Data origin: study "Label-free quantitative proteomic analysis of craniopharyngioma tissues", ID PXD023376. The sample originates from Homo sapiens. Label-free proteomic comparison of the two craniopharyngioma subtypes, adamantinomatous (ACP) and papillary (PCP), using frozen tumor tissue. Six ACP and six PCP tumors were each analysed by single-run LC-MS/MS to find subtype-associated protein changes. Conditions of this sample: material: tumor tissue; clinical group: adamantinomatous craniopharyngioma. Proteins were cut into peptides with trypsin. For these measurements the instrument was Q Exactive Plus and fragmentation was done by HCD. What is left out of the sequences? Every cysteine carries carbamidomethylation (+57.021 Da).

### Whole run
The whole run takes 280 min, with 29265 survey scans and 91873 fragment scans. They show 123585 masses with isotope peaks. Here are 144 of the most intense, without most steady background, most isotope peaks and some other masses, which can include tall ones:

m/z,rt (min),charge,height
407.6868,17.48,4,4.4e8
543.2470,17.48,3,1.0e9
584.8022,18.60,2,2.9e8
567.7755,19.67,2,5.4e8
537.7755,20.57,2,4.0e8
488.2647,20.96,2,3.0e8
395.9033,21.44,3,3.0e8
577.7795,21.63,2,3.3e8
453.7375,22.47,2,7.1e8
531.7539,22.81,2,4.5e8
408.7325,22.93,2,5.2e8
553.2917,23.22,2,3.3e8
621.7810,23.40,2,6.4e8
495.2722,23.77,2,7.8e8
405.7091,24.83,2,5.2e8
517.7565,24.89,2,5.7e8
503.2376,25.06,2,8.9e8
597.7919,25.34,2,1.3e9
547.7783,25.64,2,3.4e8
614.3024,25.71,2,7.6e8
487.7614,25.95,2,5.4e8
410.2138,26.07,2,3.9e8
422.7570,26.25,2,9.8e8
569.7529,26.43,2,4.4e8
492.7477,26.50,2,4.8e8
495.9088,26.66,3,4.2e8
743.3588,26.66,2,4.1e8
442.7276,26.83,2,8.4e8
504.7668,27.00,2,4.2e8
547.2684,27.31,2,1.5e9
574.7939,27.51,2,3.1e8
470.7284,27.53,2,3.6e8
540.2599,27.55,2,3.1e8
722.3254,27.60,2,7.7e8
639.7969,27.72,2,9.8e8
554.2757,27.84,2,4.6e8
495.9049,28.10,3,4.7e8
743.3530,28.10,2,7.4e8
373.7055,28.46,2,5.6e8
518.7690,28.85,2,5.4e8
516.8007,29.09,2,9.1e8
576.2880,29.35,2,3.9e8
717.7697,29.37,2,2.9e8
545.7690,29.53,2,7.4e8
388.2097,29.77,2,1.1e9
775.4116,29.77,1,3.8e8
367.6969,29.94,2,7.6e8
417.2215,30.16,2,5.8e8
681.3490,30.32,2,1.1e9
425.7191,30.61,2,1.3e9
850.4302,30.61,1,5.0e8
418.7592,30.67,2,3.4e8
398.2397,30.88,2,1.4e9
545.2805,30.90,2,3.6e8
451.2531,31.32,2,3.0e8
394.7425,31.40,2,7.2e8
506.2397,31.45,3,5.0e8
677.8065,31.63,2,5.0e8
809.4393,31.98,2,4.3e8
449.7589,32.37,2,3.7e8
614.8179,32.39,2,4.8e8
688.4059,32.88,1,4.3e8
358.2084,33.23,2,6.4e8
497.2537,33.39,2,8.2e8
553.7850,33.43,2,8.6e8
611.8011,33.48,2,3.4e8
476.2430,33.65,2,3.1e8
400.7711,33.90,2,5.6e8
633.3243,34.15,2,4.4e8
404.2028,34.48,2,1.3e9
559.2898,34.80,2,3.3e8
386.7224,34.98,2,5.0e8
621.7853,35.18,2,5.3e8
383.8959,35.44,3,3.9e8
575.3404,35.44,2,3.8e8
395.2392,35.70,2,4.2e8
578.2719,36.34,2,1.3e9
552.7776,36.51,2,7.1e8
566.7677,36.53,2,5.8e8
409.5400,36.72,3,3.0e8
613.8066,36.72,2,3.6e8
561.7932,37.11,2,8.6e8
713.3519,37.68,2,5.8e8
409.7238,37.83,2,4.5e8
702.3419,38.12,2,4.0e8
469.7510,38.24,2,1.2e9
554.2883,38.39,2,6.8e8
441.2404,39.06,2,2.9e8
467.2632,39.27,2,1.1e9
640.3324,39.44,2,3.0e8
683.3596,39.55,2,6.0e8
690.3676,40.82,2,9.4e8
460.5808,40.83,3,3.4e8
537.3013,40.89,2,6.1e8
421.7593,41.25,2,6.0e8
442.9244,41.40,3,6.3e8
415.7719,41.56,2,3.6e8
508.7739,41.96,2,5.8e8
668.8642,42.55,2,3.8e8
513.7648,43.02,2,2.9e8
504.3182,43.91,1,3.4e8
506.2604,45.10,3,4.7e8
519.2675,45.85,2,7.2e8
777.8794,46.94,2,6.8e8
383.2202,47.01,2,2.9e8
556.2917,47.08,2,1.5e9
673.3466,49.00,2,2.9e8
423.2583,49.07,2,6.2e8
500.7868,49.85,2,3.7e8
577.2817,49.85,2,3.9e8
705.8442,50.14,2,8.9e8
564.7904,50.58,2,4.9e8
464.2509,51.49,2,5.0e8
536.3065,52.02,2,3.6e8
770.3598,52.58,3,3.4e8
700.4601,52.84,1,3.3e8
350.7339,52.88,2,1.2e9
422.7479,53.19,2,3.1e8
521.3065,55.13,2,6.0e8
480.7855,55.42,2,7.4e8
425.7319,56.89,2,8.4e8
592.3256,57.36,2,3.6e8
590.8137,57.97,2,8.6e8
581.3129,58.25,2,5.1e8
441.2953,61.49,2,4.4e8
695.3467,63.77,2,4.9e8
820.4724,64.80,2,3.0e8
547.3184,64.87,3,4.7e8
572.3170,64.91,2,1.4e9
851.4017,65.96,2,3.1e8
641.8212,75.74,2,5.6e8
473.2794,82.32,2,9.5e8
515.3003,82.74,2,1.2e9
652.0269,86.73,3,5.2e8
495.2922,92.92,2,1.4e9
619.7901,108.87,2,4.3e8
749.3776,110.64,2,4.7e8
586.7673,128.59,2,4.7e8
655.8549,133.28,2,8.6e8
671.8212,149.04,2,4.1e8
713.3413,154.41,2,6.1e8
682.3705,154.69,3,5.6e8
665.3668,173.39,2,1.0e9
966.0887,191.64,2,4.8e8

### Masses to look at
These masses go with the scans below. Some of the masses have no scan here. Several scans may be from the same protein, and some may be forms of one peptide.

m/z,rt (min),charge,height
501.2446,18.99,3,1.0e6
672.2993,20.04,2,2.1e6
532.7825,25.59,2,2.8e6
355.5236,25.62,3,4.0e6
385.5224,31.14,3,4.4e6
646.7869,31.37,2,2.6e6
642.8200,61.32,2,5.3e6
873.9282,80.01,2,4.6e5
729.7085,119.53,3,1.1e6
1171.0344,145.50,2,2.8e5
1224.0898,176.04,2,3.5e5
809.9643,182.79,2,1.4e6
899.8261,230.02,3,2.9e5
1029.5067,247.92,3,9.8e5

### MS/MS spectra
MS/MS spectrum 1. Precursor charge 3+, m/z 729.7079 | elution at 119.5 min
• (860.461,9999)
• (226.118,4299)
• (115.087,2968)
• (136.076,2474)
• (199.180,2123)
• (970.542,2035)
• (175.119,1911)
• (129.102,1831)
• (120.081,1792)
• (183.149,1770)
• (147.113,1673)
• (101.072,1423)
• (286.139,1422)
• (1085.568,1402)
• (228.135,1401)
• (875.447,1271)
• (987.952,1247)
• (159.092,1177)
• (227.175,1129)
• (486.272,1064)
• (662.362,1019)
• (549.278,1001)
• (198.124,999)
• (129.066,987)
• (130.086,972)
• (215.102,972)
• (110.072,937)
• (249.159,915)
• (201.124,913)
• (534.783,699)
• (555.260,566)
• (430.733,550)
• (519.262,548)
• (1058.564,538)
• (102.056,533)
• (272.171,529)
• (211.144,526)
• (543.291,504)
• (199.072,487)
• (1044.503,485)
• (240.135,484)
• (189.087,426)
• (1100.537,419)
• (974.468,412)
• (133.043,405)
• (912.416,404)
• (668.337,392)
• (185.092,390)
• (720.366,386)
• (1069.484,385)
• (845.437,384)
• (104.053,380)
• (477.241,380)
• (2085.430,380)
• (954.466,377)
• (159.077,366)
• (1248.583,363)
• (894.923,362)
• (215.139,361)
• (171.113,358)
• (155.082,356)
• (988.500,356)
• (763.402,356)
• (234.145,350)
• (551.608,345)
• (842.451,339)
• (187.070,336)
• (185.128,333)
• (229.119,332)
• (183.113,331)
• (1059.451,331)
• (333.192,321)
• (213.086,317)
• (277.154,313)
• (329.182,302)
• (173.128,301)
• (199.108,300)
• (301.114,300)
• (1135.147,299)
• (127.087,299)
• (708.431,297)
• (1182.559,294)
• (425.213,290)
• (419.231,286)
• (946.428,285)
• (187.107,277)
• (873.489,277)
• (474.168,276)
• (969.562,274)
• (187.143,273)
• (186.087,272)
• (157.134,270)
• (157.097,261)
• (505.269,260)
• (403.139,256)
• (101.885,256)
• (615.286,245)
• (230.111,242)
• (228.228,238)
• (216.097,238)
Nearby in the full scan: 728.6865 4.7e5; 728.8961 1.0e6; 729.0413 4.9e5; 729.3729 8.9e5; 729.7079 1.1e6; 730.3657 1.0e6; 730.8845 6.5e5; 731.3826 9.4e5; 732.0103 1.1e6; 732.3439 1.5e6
Annotation: 175.12 is y1, 549.28 is y4, 662.36 is y5, 763.40 is y6, 860.46 is y7, 430.73 is y7(2+), 1085.57 is y9, 543.29 is y9(2+), 227.18 is b2, 1100.54 is b10, 842.45 is y7-H2O, 534.78 is y9-NH3(2+), 954.47 is b9-NH3, 199.18 is a2, 230.11 is ATG internal, 403.14 is NCQ internal, 101.07 is imm. Q, 102.06 is imm. E, 133.04 is imm. C(cam), 159.09 is imm. W
Match: IILNCQATGEPQPTITWSR with an M+2 precursor (90%)
From: Hemicentin-1 (HMCN1, Q96RW7)

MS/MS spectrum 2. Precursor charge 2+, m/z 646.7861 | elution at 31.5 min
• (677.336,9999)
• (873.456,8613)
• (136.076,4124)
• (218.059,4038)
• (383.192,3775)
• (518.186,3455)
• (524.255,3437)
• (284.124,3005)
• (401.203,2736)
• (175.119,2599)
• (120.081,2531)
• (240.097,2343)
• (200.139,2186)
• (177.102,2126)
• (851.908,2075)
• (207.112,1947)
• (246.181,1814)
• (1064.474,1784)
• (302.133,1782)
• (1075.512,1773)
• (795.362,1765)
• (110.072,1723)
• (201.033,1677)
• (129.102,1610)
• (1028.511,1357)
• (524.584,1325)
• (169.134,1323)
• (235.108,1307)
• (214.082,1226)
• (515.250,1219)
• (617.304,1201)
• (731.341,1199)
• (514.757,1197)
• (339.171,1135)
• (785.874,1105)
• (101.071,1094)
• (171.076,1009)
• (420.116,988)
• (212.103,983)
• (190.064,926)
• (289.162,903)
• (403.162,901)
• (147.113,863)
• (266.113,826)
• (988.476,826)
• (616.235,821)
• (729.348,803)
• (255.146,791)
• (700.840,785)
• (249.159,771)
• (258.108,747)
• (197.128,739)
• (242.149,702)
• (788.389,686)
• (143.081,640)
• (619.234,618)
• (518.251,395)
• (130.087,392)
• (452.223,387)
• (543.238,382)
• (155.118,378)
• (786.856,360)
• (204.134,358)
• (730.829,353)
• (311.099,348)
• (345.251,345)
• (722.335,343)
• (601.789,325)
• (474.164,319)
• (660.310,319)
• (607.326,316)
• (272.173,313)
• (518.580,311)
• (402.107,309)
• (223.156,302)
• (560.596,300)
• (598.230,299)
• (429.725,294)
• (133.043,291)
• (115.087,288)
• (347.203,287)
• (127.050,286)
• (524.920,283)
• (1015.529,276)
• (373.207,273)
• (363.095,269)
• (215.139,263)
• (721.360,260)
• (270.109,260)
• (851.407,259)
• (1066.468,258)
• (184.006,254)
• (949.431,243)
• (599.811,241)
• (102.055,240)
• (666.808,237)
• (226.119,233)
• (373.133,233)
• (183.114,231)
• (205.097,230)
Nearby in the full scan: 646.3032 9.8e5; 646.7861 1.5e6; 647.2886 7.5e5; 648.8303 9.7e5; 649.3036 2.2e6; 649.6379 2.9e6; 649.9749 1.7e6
Annotation: 175.12 is y1, 289.16 is y3, 452.22 is y4, 677.34 is y6, 339.17 is y6(2+), 873.46 is y8, 988.48 is y9, 1075.51 is y10, 218.06 is b2, 420.12 is b4, 616.24 is b6, 660.31 is y6-NH3, 402.11 is b4-H2O, 598.23 is b6-H2O, 190.06 is a2, 363.10 is CSD internal, 101.07 is imm. Q, 133.04 is imm. C(cam), 136.08 is imm. Y
Match: GCSDPVPQYGGR (99%)
From: Hemicentin-1 (HMCN1, Q96RW7)

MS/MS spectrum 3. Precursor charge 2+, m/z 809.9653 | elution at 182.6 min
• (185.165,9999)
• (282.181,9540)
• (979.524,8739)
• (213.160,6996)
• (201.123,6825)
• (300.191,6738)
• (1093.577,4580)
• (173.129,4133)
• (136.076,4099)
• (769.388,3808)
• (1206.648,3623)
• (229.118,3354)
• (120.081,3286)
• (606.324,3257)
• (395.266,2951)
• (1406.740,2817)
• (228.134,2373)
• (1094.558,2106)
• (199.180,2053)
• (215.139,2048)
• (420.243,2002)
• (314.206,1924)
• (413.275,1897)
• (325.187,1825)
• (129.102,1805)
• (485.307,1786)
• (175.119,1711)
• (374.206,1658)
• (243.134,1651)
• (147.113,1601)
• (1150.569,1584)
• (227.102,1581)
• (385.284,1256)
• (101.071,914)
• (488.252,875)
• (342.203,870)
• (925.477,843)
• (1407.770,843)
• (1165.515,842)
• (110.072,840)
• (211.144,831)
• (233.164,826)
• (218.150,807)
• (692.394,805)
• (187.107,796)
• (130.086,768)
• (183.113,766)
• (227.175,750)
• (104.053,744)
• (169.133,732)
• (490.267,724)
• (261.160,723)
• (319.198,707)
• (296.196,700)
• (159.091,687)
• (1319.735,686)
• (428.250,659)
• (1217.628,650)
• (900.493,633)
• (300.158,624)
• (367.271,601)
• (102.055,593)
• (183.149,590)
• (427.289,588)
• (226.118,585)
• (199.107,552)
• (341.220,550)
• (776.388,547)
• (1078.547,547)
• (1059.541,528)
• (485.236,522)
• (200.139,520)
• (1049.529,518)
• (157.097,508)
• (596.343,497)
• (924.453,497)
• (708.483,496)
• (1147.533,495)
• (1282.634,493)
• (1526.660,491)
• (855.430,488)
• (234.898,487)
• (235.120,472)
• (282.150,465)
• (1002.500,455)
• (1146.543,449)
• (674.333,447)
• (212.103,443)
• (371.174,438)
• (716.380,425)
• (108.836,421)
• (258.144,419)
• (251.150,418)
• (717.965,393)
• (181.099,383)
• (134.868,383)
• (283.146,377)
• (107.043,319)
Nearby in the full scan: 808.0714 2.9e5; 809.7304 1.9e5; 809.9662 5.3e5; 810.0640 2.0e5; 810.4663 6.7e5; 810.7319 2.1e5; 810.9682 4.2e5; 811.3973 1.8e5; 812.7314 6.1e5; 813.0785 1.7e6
Annotation: 147.11 is y1, 218.15 is y2, 319.20 is y3, 420.24 is y4, 606.32 is y5, 769.39 is y6, 979.52 is y8, 490.27 is y8(2+), 1093.58 is y9, 1206.65 is y10, 1319.74 is y11, 213.16 is b2, 300.19 is b3, 413.28 is b4, 129.10 is y1-H2O, 130.09 is y1-NH3, 200.14 is y2-H2O, 201.12 is y2-NH3, 282.18 is b3-H2O, 395.27 is b4-H2O, 185.17 is a2, 385.28 is a4, 183.15 is PI-CO internal, 187.11 is VS internal, 199.18 is IL-CO internal, 211.14 is PI internal, 212.10 is NP internal, 227.18 is IL internal, 228.13 is LN internal, 296.20 is SIL-H2O internal, 314.21 is SIL internal, 325.19 is LNP internal, 341.22 is ILN internal, 374.21 is PIY internal, 428.25 is SILN internal, 488.25 is NPIY internal, 136.08 is imm. Y, 159.09 is imm. W
Match: IVSILNPIYWTTAK (99%)
From: Hemicentin-1 (HMCN1, Q96RW7)

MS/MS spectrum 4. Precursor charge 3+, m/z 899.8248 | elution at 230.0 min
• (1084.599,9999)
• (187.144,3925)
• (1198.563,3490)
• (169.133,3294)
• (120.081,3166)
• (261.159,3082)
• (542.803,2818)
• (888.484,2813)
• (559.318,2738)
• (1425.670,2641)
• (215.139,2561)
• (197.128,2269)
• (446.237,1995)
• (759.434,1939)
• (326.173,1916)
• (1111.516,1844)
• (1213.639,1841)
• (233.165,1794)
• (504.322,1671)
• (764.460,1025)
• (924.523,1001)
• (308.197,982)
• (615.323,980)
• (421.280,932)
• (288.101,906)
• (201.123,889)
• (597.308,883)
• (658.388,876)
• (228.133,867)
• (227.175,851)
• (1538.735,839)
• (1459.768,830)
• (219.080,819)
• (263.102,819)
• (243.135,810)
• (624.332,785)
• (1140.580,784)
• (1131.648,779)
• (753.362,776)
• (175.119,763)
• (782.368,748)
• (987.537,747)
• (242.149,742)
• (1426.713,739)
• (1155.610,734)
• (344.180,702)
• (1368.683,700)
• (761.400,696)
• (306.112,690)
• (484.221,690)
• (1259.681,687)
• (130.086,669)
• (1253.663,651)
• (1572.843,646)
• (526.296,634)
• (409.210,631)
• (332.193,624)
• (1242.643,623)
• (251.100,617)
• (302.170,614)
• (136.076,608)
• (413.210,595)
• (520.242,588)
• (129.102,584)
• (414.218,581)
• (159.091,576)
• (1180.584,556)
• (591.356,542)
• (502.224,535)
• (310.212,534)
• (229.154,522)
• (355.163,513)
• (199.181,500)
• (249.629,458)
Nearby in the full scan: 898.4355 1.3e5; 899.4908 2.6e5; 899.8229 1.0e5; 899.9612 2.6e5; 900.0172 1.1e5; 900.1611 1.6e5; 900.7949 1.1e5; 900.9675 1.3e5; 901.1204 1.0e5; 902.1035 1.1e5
Annotation: 261.16 is y3, 332.19 is y4, 446.24 is y5, 559.32 is y6, 658.39 is y7, 759.43 is y8, 888.48 is y9, 987.54 is y10, 1084.60 is y11, 542.80 is y11(2+), 1213.64 is y12, 924.52 is y18(2+), 219.08 is b2, 306.11 is b3, 520.24 is b5, 1155.61 is b11, 129.10 is y1-H2O, 130.09 is y1-NH3, 288.10 is b3-H2O, 615.32 is b6-H2O, 302.17 is SLT internal, 308.20 is PPI internal, 326.17 is EPV internal, 344.18 is TLE internal, 421.28 is PPII internal
Match: SMSLTLQSPPIITLEPVETVINAGGK with an M+2 precursor (99%)
From: Hemicentin-1 (HMCN1, Q96RW7)

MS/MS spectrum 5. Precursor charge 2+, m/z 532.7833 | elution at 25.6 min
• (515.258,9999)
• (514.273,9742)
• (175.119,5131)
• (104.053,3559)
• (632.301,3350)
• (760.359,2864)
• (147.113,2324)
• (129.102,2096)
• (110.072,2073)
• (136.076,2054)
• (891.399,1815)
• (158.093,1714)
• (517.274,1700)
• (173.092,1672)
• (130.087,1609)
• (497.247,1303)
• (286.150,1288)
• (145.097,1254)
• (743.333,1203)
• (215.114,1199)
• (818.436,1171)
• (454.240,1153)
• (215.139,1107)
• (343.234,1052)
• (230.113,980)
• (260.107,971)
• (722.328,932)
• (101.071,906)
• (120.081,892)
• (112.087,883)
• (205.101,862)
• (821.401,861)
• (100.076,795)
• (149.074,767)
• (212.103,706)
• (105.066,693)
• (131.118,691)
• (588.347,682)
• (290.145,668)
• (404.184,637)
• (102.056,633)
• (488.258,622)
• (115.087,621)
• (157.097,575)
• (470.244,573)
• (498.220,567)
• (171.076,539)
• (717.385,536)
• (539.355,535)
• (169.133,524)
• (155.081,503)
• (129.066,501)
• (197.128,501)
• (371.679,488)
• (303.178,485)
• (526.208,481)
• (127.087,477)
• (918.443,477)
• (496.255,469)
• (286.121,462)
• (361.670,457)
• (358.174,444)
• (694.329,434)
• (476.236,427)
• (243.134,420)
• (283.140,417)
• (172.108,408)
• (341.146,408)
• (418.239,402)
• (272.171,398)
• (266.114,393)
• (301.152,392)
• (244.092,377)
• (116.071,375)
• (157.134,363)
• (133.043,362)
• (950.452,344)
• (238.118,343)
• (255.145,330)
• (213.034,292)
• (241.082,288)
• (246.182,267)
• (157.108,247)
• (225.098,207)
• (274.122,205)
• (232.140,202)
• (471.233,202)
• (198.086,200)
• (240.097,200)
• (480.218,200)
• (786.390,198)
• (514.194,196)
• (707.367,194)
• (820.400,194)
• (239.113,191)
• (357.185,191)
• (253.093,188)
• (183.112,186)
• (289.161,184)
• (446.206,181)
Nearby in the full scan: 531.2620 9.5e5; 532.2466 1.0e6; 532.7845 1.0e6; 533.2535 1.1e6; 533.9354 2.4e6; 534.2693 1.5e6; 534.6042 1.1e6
Annotation: 147.11 is y1, 246.18 is y2, 343.23 is y3, 539.36 is y5, 476.24 is y8(2+), 274.12 is b2, 526.21 is b4, 722.33 is b6, 361.67 is b6(2+), 918.44 is b8, 129.10 is y1-H2O, 130.09 is y1-NH3, 694.33 is a6, 110.07 is imm. H, 133.04 is imm. C(cam)
Match: LCDHPVPVK (90%)
From: Hemicentin-1 (HMCN1, Q96RW7)

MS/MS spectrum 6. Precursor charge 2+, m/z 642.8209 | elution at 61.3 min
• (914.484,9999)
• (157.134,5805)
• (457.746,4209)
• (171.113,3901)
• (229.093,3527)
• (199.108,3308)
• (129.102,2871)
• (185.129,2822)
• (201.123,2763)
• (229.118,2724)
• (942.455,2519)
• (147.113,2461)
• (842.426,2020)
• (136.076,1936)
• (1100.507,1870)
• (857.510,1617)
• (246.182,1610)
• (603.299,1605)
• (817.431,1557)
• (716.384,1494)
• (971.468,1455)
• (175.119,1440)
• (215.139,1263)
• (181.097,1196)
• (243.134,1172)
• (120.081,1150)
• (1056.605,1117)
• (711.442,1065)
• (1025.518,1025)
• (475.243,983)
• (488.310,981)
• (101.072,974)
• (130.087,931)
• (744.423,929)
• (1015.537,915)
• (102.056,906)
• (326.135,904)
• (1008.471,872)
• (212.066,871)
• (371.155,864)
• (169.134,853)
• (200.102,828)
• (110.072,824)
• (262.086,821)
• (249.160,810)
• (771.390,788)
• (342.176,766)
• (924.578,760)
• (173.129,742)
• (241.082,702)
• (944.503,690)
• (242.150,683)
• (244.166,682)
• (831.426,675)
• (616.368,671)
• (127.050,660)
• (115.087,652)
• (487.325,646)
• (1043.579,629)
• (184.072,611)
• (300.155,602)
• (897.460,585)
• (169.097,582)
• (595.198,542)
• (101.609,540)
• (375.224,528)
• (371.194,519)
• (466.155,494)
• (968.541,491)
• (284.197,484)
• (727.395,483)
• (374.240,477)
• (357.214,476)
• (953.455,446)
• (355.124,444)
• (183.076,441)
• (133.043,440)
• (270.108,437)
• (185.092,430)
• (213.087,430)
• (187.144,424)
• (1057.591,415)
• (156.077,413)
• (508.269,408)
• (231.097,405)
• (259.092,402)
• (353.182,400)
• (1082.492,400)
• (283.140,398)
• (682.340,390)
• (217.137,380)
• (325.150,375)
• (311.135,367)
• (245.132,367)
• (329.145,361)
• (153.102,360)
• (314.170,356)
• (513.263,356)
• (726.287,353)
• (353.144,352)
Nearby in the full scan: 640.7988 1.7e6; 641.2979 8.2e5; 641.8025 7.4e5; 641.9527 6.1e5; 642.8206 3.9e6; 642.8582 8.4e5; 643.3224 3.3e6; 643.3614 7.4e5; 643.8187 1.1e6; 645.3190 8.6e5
Annotation: 175.12 is y1, 475.24 is y3, 603.30 is y4, 716.38 is y5, 817.43 is y6, 914.48 is y7, 457.75 is y7(2+), 1015.54 is y8, 508.27 is y8(2+), 270.11 is b3, 371.16 is b4, 682.34 is b7, 897.46 is y7-NH3, 353.14 is b4-H2O, 300.16 is TPT internal, 101.07 is imm. Q
Match: GDPTPTIQWNR (99%)
From: Hemicentin-1 (HMCN1, Q96RW7)

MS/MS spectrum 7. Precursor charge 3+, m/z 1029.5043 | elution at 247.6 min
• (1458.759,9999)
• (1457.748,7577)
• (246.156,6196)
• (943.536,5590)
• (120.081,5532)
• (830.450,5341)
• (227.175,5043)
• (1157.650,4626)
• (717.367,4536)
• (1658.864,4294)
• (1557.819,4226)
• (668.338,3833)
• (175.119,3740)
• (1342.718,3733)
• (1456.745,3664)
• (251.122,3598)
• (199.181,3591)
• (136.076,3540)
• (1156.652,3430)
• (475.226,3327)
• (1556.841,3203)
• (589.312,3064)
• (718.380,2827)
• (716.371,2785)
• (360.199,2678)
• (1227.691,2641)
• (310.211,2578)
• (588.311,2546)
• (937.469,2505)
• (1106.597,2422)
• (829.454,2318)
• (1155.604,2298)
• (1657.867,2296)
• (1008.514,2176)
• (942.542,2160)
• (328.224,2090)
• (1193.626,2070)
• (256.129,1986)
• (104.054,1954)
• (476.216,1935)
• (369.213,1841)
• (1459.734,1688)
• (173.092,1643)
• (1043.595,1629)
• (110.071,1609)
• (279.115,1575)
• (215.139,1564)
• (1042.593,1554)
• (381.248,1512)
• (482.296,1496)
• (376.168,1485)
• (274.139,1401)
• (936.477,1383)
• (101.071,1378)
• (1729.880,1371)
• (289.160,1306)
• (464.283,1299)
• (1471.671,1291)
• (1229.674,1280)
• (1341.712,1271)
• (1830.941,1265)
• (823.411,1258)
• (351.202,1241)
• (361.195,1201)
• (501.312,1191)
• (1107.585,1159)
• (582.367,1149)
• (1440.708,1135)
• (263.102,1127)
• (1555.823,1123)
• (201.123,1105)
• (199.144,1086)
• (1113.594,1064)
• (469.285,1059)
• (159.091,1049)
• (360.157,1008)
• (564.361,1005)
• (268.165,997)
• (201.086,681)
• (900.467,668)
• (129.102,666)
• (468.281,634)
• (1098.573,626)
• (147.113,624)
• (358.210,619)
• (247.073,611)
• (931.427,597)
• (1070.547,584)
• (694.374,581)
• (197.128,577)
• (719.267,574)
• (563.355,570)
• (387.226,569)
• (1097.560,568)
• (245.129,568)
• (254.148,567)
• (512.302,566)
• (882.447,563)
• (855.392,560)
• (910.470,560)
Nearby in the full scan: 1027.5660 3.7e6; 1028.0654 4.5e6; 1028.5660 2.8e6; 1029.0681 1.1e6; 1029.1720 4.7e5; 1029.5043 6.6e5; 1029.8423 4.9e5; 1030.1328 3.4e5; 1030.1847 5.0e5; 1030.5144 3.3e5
Annotation: 147.11 is y1, 351.20 is y3, 464.28 is y4, 694.37 is y6, 823.41 is y7, 376.17 is b3, 588.31 is b5, 717.37 is b6, 129.10 is y1-H2O, 101.07 is imm. Q, 104.05 is imm. M, 110.07 is imm. H, 120.08 is imm. F, 136.08 is imm. Y, 589.31 is b5 iso1
Match: MPFLVETLHASSVESDYNQIEETLGFK with an M+2 precursor (75%)
From: Hemicentin-1 (HMCN1, Q96RW7), if the peptide is right

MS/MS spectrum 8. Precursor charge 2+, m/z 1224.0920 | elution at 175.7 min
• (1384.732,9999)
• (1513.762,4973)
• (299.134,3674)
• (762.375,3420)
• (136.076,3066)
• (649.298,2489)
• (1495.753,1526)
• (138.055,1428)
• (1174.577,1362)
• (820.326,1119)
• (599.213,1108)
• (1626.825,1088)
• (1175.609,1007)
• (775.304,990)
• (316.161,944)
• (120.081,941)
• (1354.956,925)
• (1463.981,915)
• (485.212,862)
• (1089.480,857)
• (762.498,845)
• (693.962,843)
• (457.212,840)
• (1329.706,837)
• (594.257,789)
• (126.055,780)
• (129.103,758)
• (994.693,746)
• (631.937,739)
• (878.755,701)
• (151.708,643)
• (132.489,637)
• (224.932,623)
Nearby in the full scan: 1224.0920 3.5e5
Annotation: 649.30 is y5, 762.38 is y6, 1174.58 is y11, 1384.73 is y13, 1513.76 is y14, 1626.83 is y15, 820.33 is b7, 129.10 is y1-H2O, 1495.75 is y14-H2O, 299.13 is PSN internal, 485.21 is PSNW internal, 136.08 is imm. Y
Match: GDYPSNWIEPLGGNAILNCEVK with an M+1 precursor (90%)
From: Hemicentin-1 (HMCN1, Q96RW7)

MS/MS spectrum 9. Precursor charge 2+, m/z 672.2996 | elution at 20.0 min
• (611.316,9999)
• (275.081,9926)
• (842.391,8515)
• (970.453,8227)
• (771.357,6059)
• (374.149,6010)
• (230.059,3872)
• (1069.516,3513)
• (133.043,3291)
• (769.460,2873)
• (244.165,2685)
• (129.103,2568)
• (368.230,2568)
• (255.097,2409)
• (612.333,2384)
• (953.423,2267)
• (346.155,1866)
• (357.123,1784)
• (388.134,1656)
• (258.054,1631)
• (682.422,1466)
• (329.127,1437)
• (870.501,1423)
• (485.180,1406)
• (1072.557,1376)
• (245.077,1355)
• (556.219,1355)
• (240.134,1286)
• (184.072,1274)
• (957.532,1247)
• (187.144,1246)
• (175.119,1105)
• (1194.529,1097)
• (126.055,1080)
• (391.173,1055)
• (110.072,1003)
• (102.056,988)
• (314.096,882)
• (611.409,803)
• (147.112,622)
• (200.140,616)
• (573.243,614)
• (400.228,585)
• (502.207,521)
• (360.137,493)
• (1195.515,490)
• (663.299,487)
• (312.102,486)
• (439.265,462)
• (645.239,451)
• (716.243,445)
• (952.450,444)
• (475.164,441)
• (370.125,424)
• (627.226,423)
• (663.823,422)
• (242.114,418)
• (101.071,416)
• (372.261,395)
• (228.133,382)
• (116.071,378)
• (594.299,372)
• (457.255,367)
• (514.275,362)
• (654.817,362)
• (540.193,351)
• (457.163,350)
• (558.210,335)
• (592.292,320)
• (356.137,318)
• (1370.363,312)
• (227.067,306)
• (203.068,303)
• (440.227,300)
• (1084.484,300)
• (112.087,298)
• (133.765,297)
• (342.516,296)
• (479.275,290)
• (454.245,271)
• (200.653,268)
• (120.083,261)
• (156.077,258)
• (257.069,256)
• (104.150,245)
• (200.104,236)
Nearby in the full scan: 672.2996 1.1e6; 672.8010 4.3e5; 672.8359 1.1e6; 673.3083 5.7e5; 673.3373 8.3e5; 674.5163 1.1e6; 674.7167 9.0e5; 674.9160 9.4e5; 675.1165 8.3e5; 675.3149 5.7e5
Annotation: 175.12 is y1, 400.23 is y3, 457.26 is y4, 514.28 is y5, 611.32 is y6, 771.36 is y7, 842.39 is y8, 970.45 is y9, 1069.52 is y10, 592.29 is y11(2+), 275.08 is b2, 374.15 is b3, 502.21 is b4, 573.24 is b5, 440.23 is y4-NH3, 594.30 is y6-NH3, 953.42 is y9-NH3, 257.07 is b2-H2O, 258.05 is b2-NH3, 356.14 is b3-H2O, 357.12 is b3-NH3, 485.18 is b4-NH3, 556.22 is b5-NH3, 716.24 is b6-NH3, 133.04 is a1, 346.16 is a3, 663.30 is parent-H2O(2+), 200.10 is QA internal, 200.14 is VQ-CO internal, 228.13 is VQ internal, 329.13 is ACP internal, 360.14 is QAC internal, 101.07 is imm. Q, 112.09 is imm. R-NH3
Match: CNVQACPGGPQR (99%)
From: Hemicentin-1 (HMCN1, Q96RW7)

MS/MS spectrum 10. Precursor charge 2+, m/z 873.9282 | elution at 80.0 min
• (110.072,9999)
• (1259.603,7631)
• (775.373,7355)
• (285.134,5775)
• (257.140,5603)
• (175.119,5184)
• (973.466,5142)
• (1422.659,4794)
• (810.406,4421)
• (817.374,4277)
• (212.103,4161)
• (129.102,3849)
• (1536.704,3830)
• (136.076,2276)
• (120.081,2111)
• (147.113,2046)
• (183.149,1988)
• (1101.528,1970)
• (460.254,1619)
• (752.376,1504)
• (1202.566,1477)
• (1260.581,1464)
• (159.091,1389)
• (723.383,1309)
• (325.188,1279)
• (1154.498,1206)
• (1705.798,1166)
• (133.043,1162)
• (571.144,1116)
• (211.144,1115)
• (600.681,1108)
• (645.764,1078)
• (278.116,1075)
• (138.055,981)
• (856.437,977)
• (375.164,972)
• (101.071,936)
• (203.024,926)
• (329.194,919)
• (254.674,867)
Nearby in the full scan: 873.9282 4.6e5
Annotation: 175.12 is y1, 723.38 is y6, 810.41 is y7, 973.47 is y8, 1101.53 is y9, 1202.57 is y10, 1259.60 is y11, 1422.66 is y12, 1536.70 is y13, 817.37 is y14(2+), 211.14 is b2, 325.19 is b3, 183.15 is a2, 212.10 is PN internal, 375.16 is PNY internal, 101.07 is imm. Q, 136.08 is imm. Y
Match: LPNYGTQYSSYNLAR (99%)
From: Hemicentin-1 (HMCN1, Q96RW7)

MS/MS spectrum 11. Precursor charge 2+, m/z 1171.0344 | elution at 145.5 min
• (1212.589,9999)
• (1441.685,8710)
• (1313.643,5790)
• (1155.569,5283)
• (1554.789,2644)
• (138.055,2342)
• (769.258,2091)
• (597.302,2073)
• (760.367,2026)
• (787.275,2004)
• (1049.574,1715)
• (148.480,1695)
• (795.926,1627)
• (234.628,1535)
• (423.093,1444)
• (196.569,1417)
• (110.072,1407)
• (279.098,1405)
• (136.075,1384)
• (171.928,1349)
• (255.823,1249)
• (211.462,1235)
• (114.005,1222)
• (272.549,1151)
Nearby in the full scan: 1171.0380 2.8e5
Annotation: 597.30 is y5, 760.37 is y6, 1155.57 is y10, 1212.59 is y11, 1313.64 is y12, 1441.69 is y13, 1554.79 is y14, 279.10 is b2, 787.28 is b6, 769.26 is b6-H2O, 136.08 is imm. Y
Match: DYTEDYIQTGPGQLYAYSTR (90%)
From: Hemicentin-1 (HMCN1, Q96RW7)

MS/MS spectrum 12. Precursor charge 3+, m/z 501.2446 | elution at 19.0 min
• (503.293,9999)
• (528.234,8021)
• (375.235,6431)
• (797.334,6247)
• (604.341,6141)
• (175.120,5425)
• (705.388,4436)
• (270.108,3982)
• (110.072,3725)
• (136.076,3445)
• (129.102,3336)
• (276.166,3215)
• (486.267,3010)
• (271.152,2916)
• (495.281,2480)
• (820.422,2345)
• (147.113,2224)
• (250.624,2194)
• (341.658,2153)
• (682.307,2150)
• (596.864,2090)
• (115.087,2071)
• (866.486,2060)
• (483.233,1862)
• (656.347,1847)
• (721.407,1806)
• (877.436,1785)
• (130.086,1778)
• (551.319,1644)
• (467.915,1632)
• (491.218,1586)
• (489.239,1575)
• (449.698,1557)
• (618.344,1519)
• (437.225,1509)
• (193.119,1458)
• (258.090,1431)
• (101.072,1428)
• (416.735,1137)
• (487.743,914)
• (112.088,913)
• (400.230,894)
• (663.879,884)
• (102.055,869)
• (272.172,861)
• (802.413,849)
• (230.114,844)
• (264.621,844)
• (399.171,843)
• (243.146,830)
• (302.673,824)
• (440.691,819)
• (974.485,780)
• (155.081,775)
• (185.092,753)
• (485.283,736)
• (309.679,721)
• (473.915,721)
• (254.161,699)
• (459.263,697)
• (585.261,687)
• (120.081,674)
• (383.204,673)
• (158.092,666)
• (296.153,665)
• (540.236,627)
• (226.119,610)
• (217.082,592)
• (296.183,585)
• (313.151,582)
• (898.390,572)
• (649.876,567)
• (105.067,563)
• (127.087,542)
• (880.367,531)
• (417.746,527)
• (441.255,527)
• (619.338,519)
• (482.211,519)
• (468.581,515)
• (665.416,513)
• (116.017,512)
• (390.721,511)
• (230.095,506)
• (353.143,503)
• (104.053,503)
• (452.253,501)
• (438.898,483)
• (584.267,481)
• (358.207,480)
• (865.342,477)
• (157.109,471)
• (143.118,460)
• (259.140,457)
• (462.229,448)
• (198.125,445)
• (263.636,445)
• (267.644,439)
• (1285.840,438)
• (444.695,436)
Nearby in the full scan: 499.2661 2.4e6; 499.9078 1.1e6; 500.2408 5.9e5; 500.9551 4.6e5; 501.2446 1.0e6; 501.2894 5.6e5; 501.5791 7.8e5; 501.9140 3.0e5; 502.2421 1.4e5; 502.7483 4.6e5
Annotation: 175.12 is y1, 276.17 is y2, 375.24 is y3, 503.29 is y4, 604.34 is y5, 302.67 is y5(2+), 705.39 is y6, 820.42 is y7, 877.44 is y8, 974.49 is y9, 487.74 is y9(2+), 271.15 is b3, 528.23 is b5, 264.62 is b5(2+), 313.15 is b6(2+), 682.31 is b7, 341.66 is b7(2+), 797.33 is b8, 399.17 is b8(2+), 898.39 is b9, 449.70 is b9(2+), 157.11 is y1-H2O, 158.09 is y1-NH3, 259.14 is y2-NH3, 358.21 is y3-NH3, 485.28 is y4-H2O, 486.27 is y4-NH3, 243.15 is y4-H2O(2+), 802.41 is y7-H2O, 880.37 is b9-H2O, 440.69 is b9-H2O(2+), 491.22 is b10-H2O(2+), 127.09 is PG-CO internal, 155.08 is PG internal, 217.08 is DT internal, 230.10 is PC-CO internal, 230.11 is TQ internal, 254.16 is RP internal, 258.09 is PC internal, 270.11 is PGD internal, 101.07 is imm. Q, 112.09 is imm. R-NH3
Match: GGRPCPGDTTQVTR (99%)
From: Hemicentin-1 (HMCN1, Q96RW7)

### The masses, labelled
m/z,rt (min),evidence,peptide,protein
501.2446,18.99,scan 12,GGRPCPGDTTQVTR,HMCN1
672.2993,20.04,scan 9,CNVQACPGGPQR,HMCN1
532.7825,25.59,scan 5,LCDHPVPVK,HMCN1
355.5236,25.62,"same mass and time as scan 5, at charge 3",LCDHPVPVK,HMCN1
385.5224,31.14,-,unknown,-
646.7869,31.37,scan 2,GCSDPVPQYGGR,HMCN1
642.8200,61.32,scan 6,GDPTPTIQWNR,HMCN1
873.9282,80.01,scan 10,LPNYGTQYSSYNLAR,HMCN1
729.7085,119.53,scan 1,IILNCQATGEPQPTITWSR with an M+2 precursor,HMCN1
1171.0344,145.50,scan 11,DYTEDYIQTGPGQLYAYSTR,HMCN1
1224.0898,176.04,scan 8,GDYPSNWIEPLGGNAILNCEVK with an M+1 precursor,HMCN1
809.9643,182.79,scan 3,IVSILNPIYWTTAK,HMCN1
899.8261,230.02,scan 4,SMSLTLQSPPIITLEPVETVINAGGK with an M+2 precursor,HMCN1
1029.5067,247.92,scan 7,MPFLVETLHASSVESDYNQIEETLGFK with an M+2 precursor (uncertain),"HMCN1, if the peptide is right"

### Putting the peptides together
- Scans 1, 2, 3, 4, 5, 6, 8, 9, 10, 11 and 12: 11 peptides of Hemicentin-1 (HMCN1, Q96RW7). These scans cover residues 4353-4385, 4431-4475, 4726-4737, 4840-4874, 4926-4939, 5007-5026 and 5360-5374 of its 5635 residues. Scan 7 may belong here too.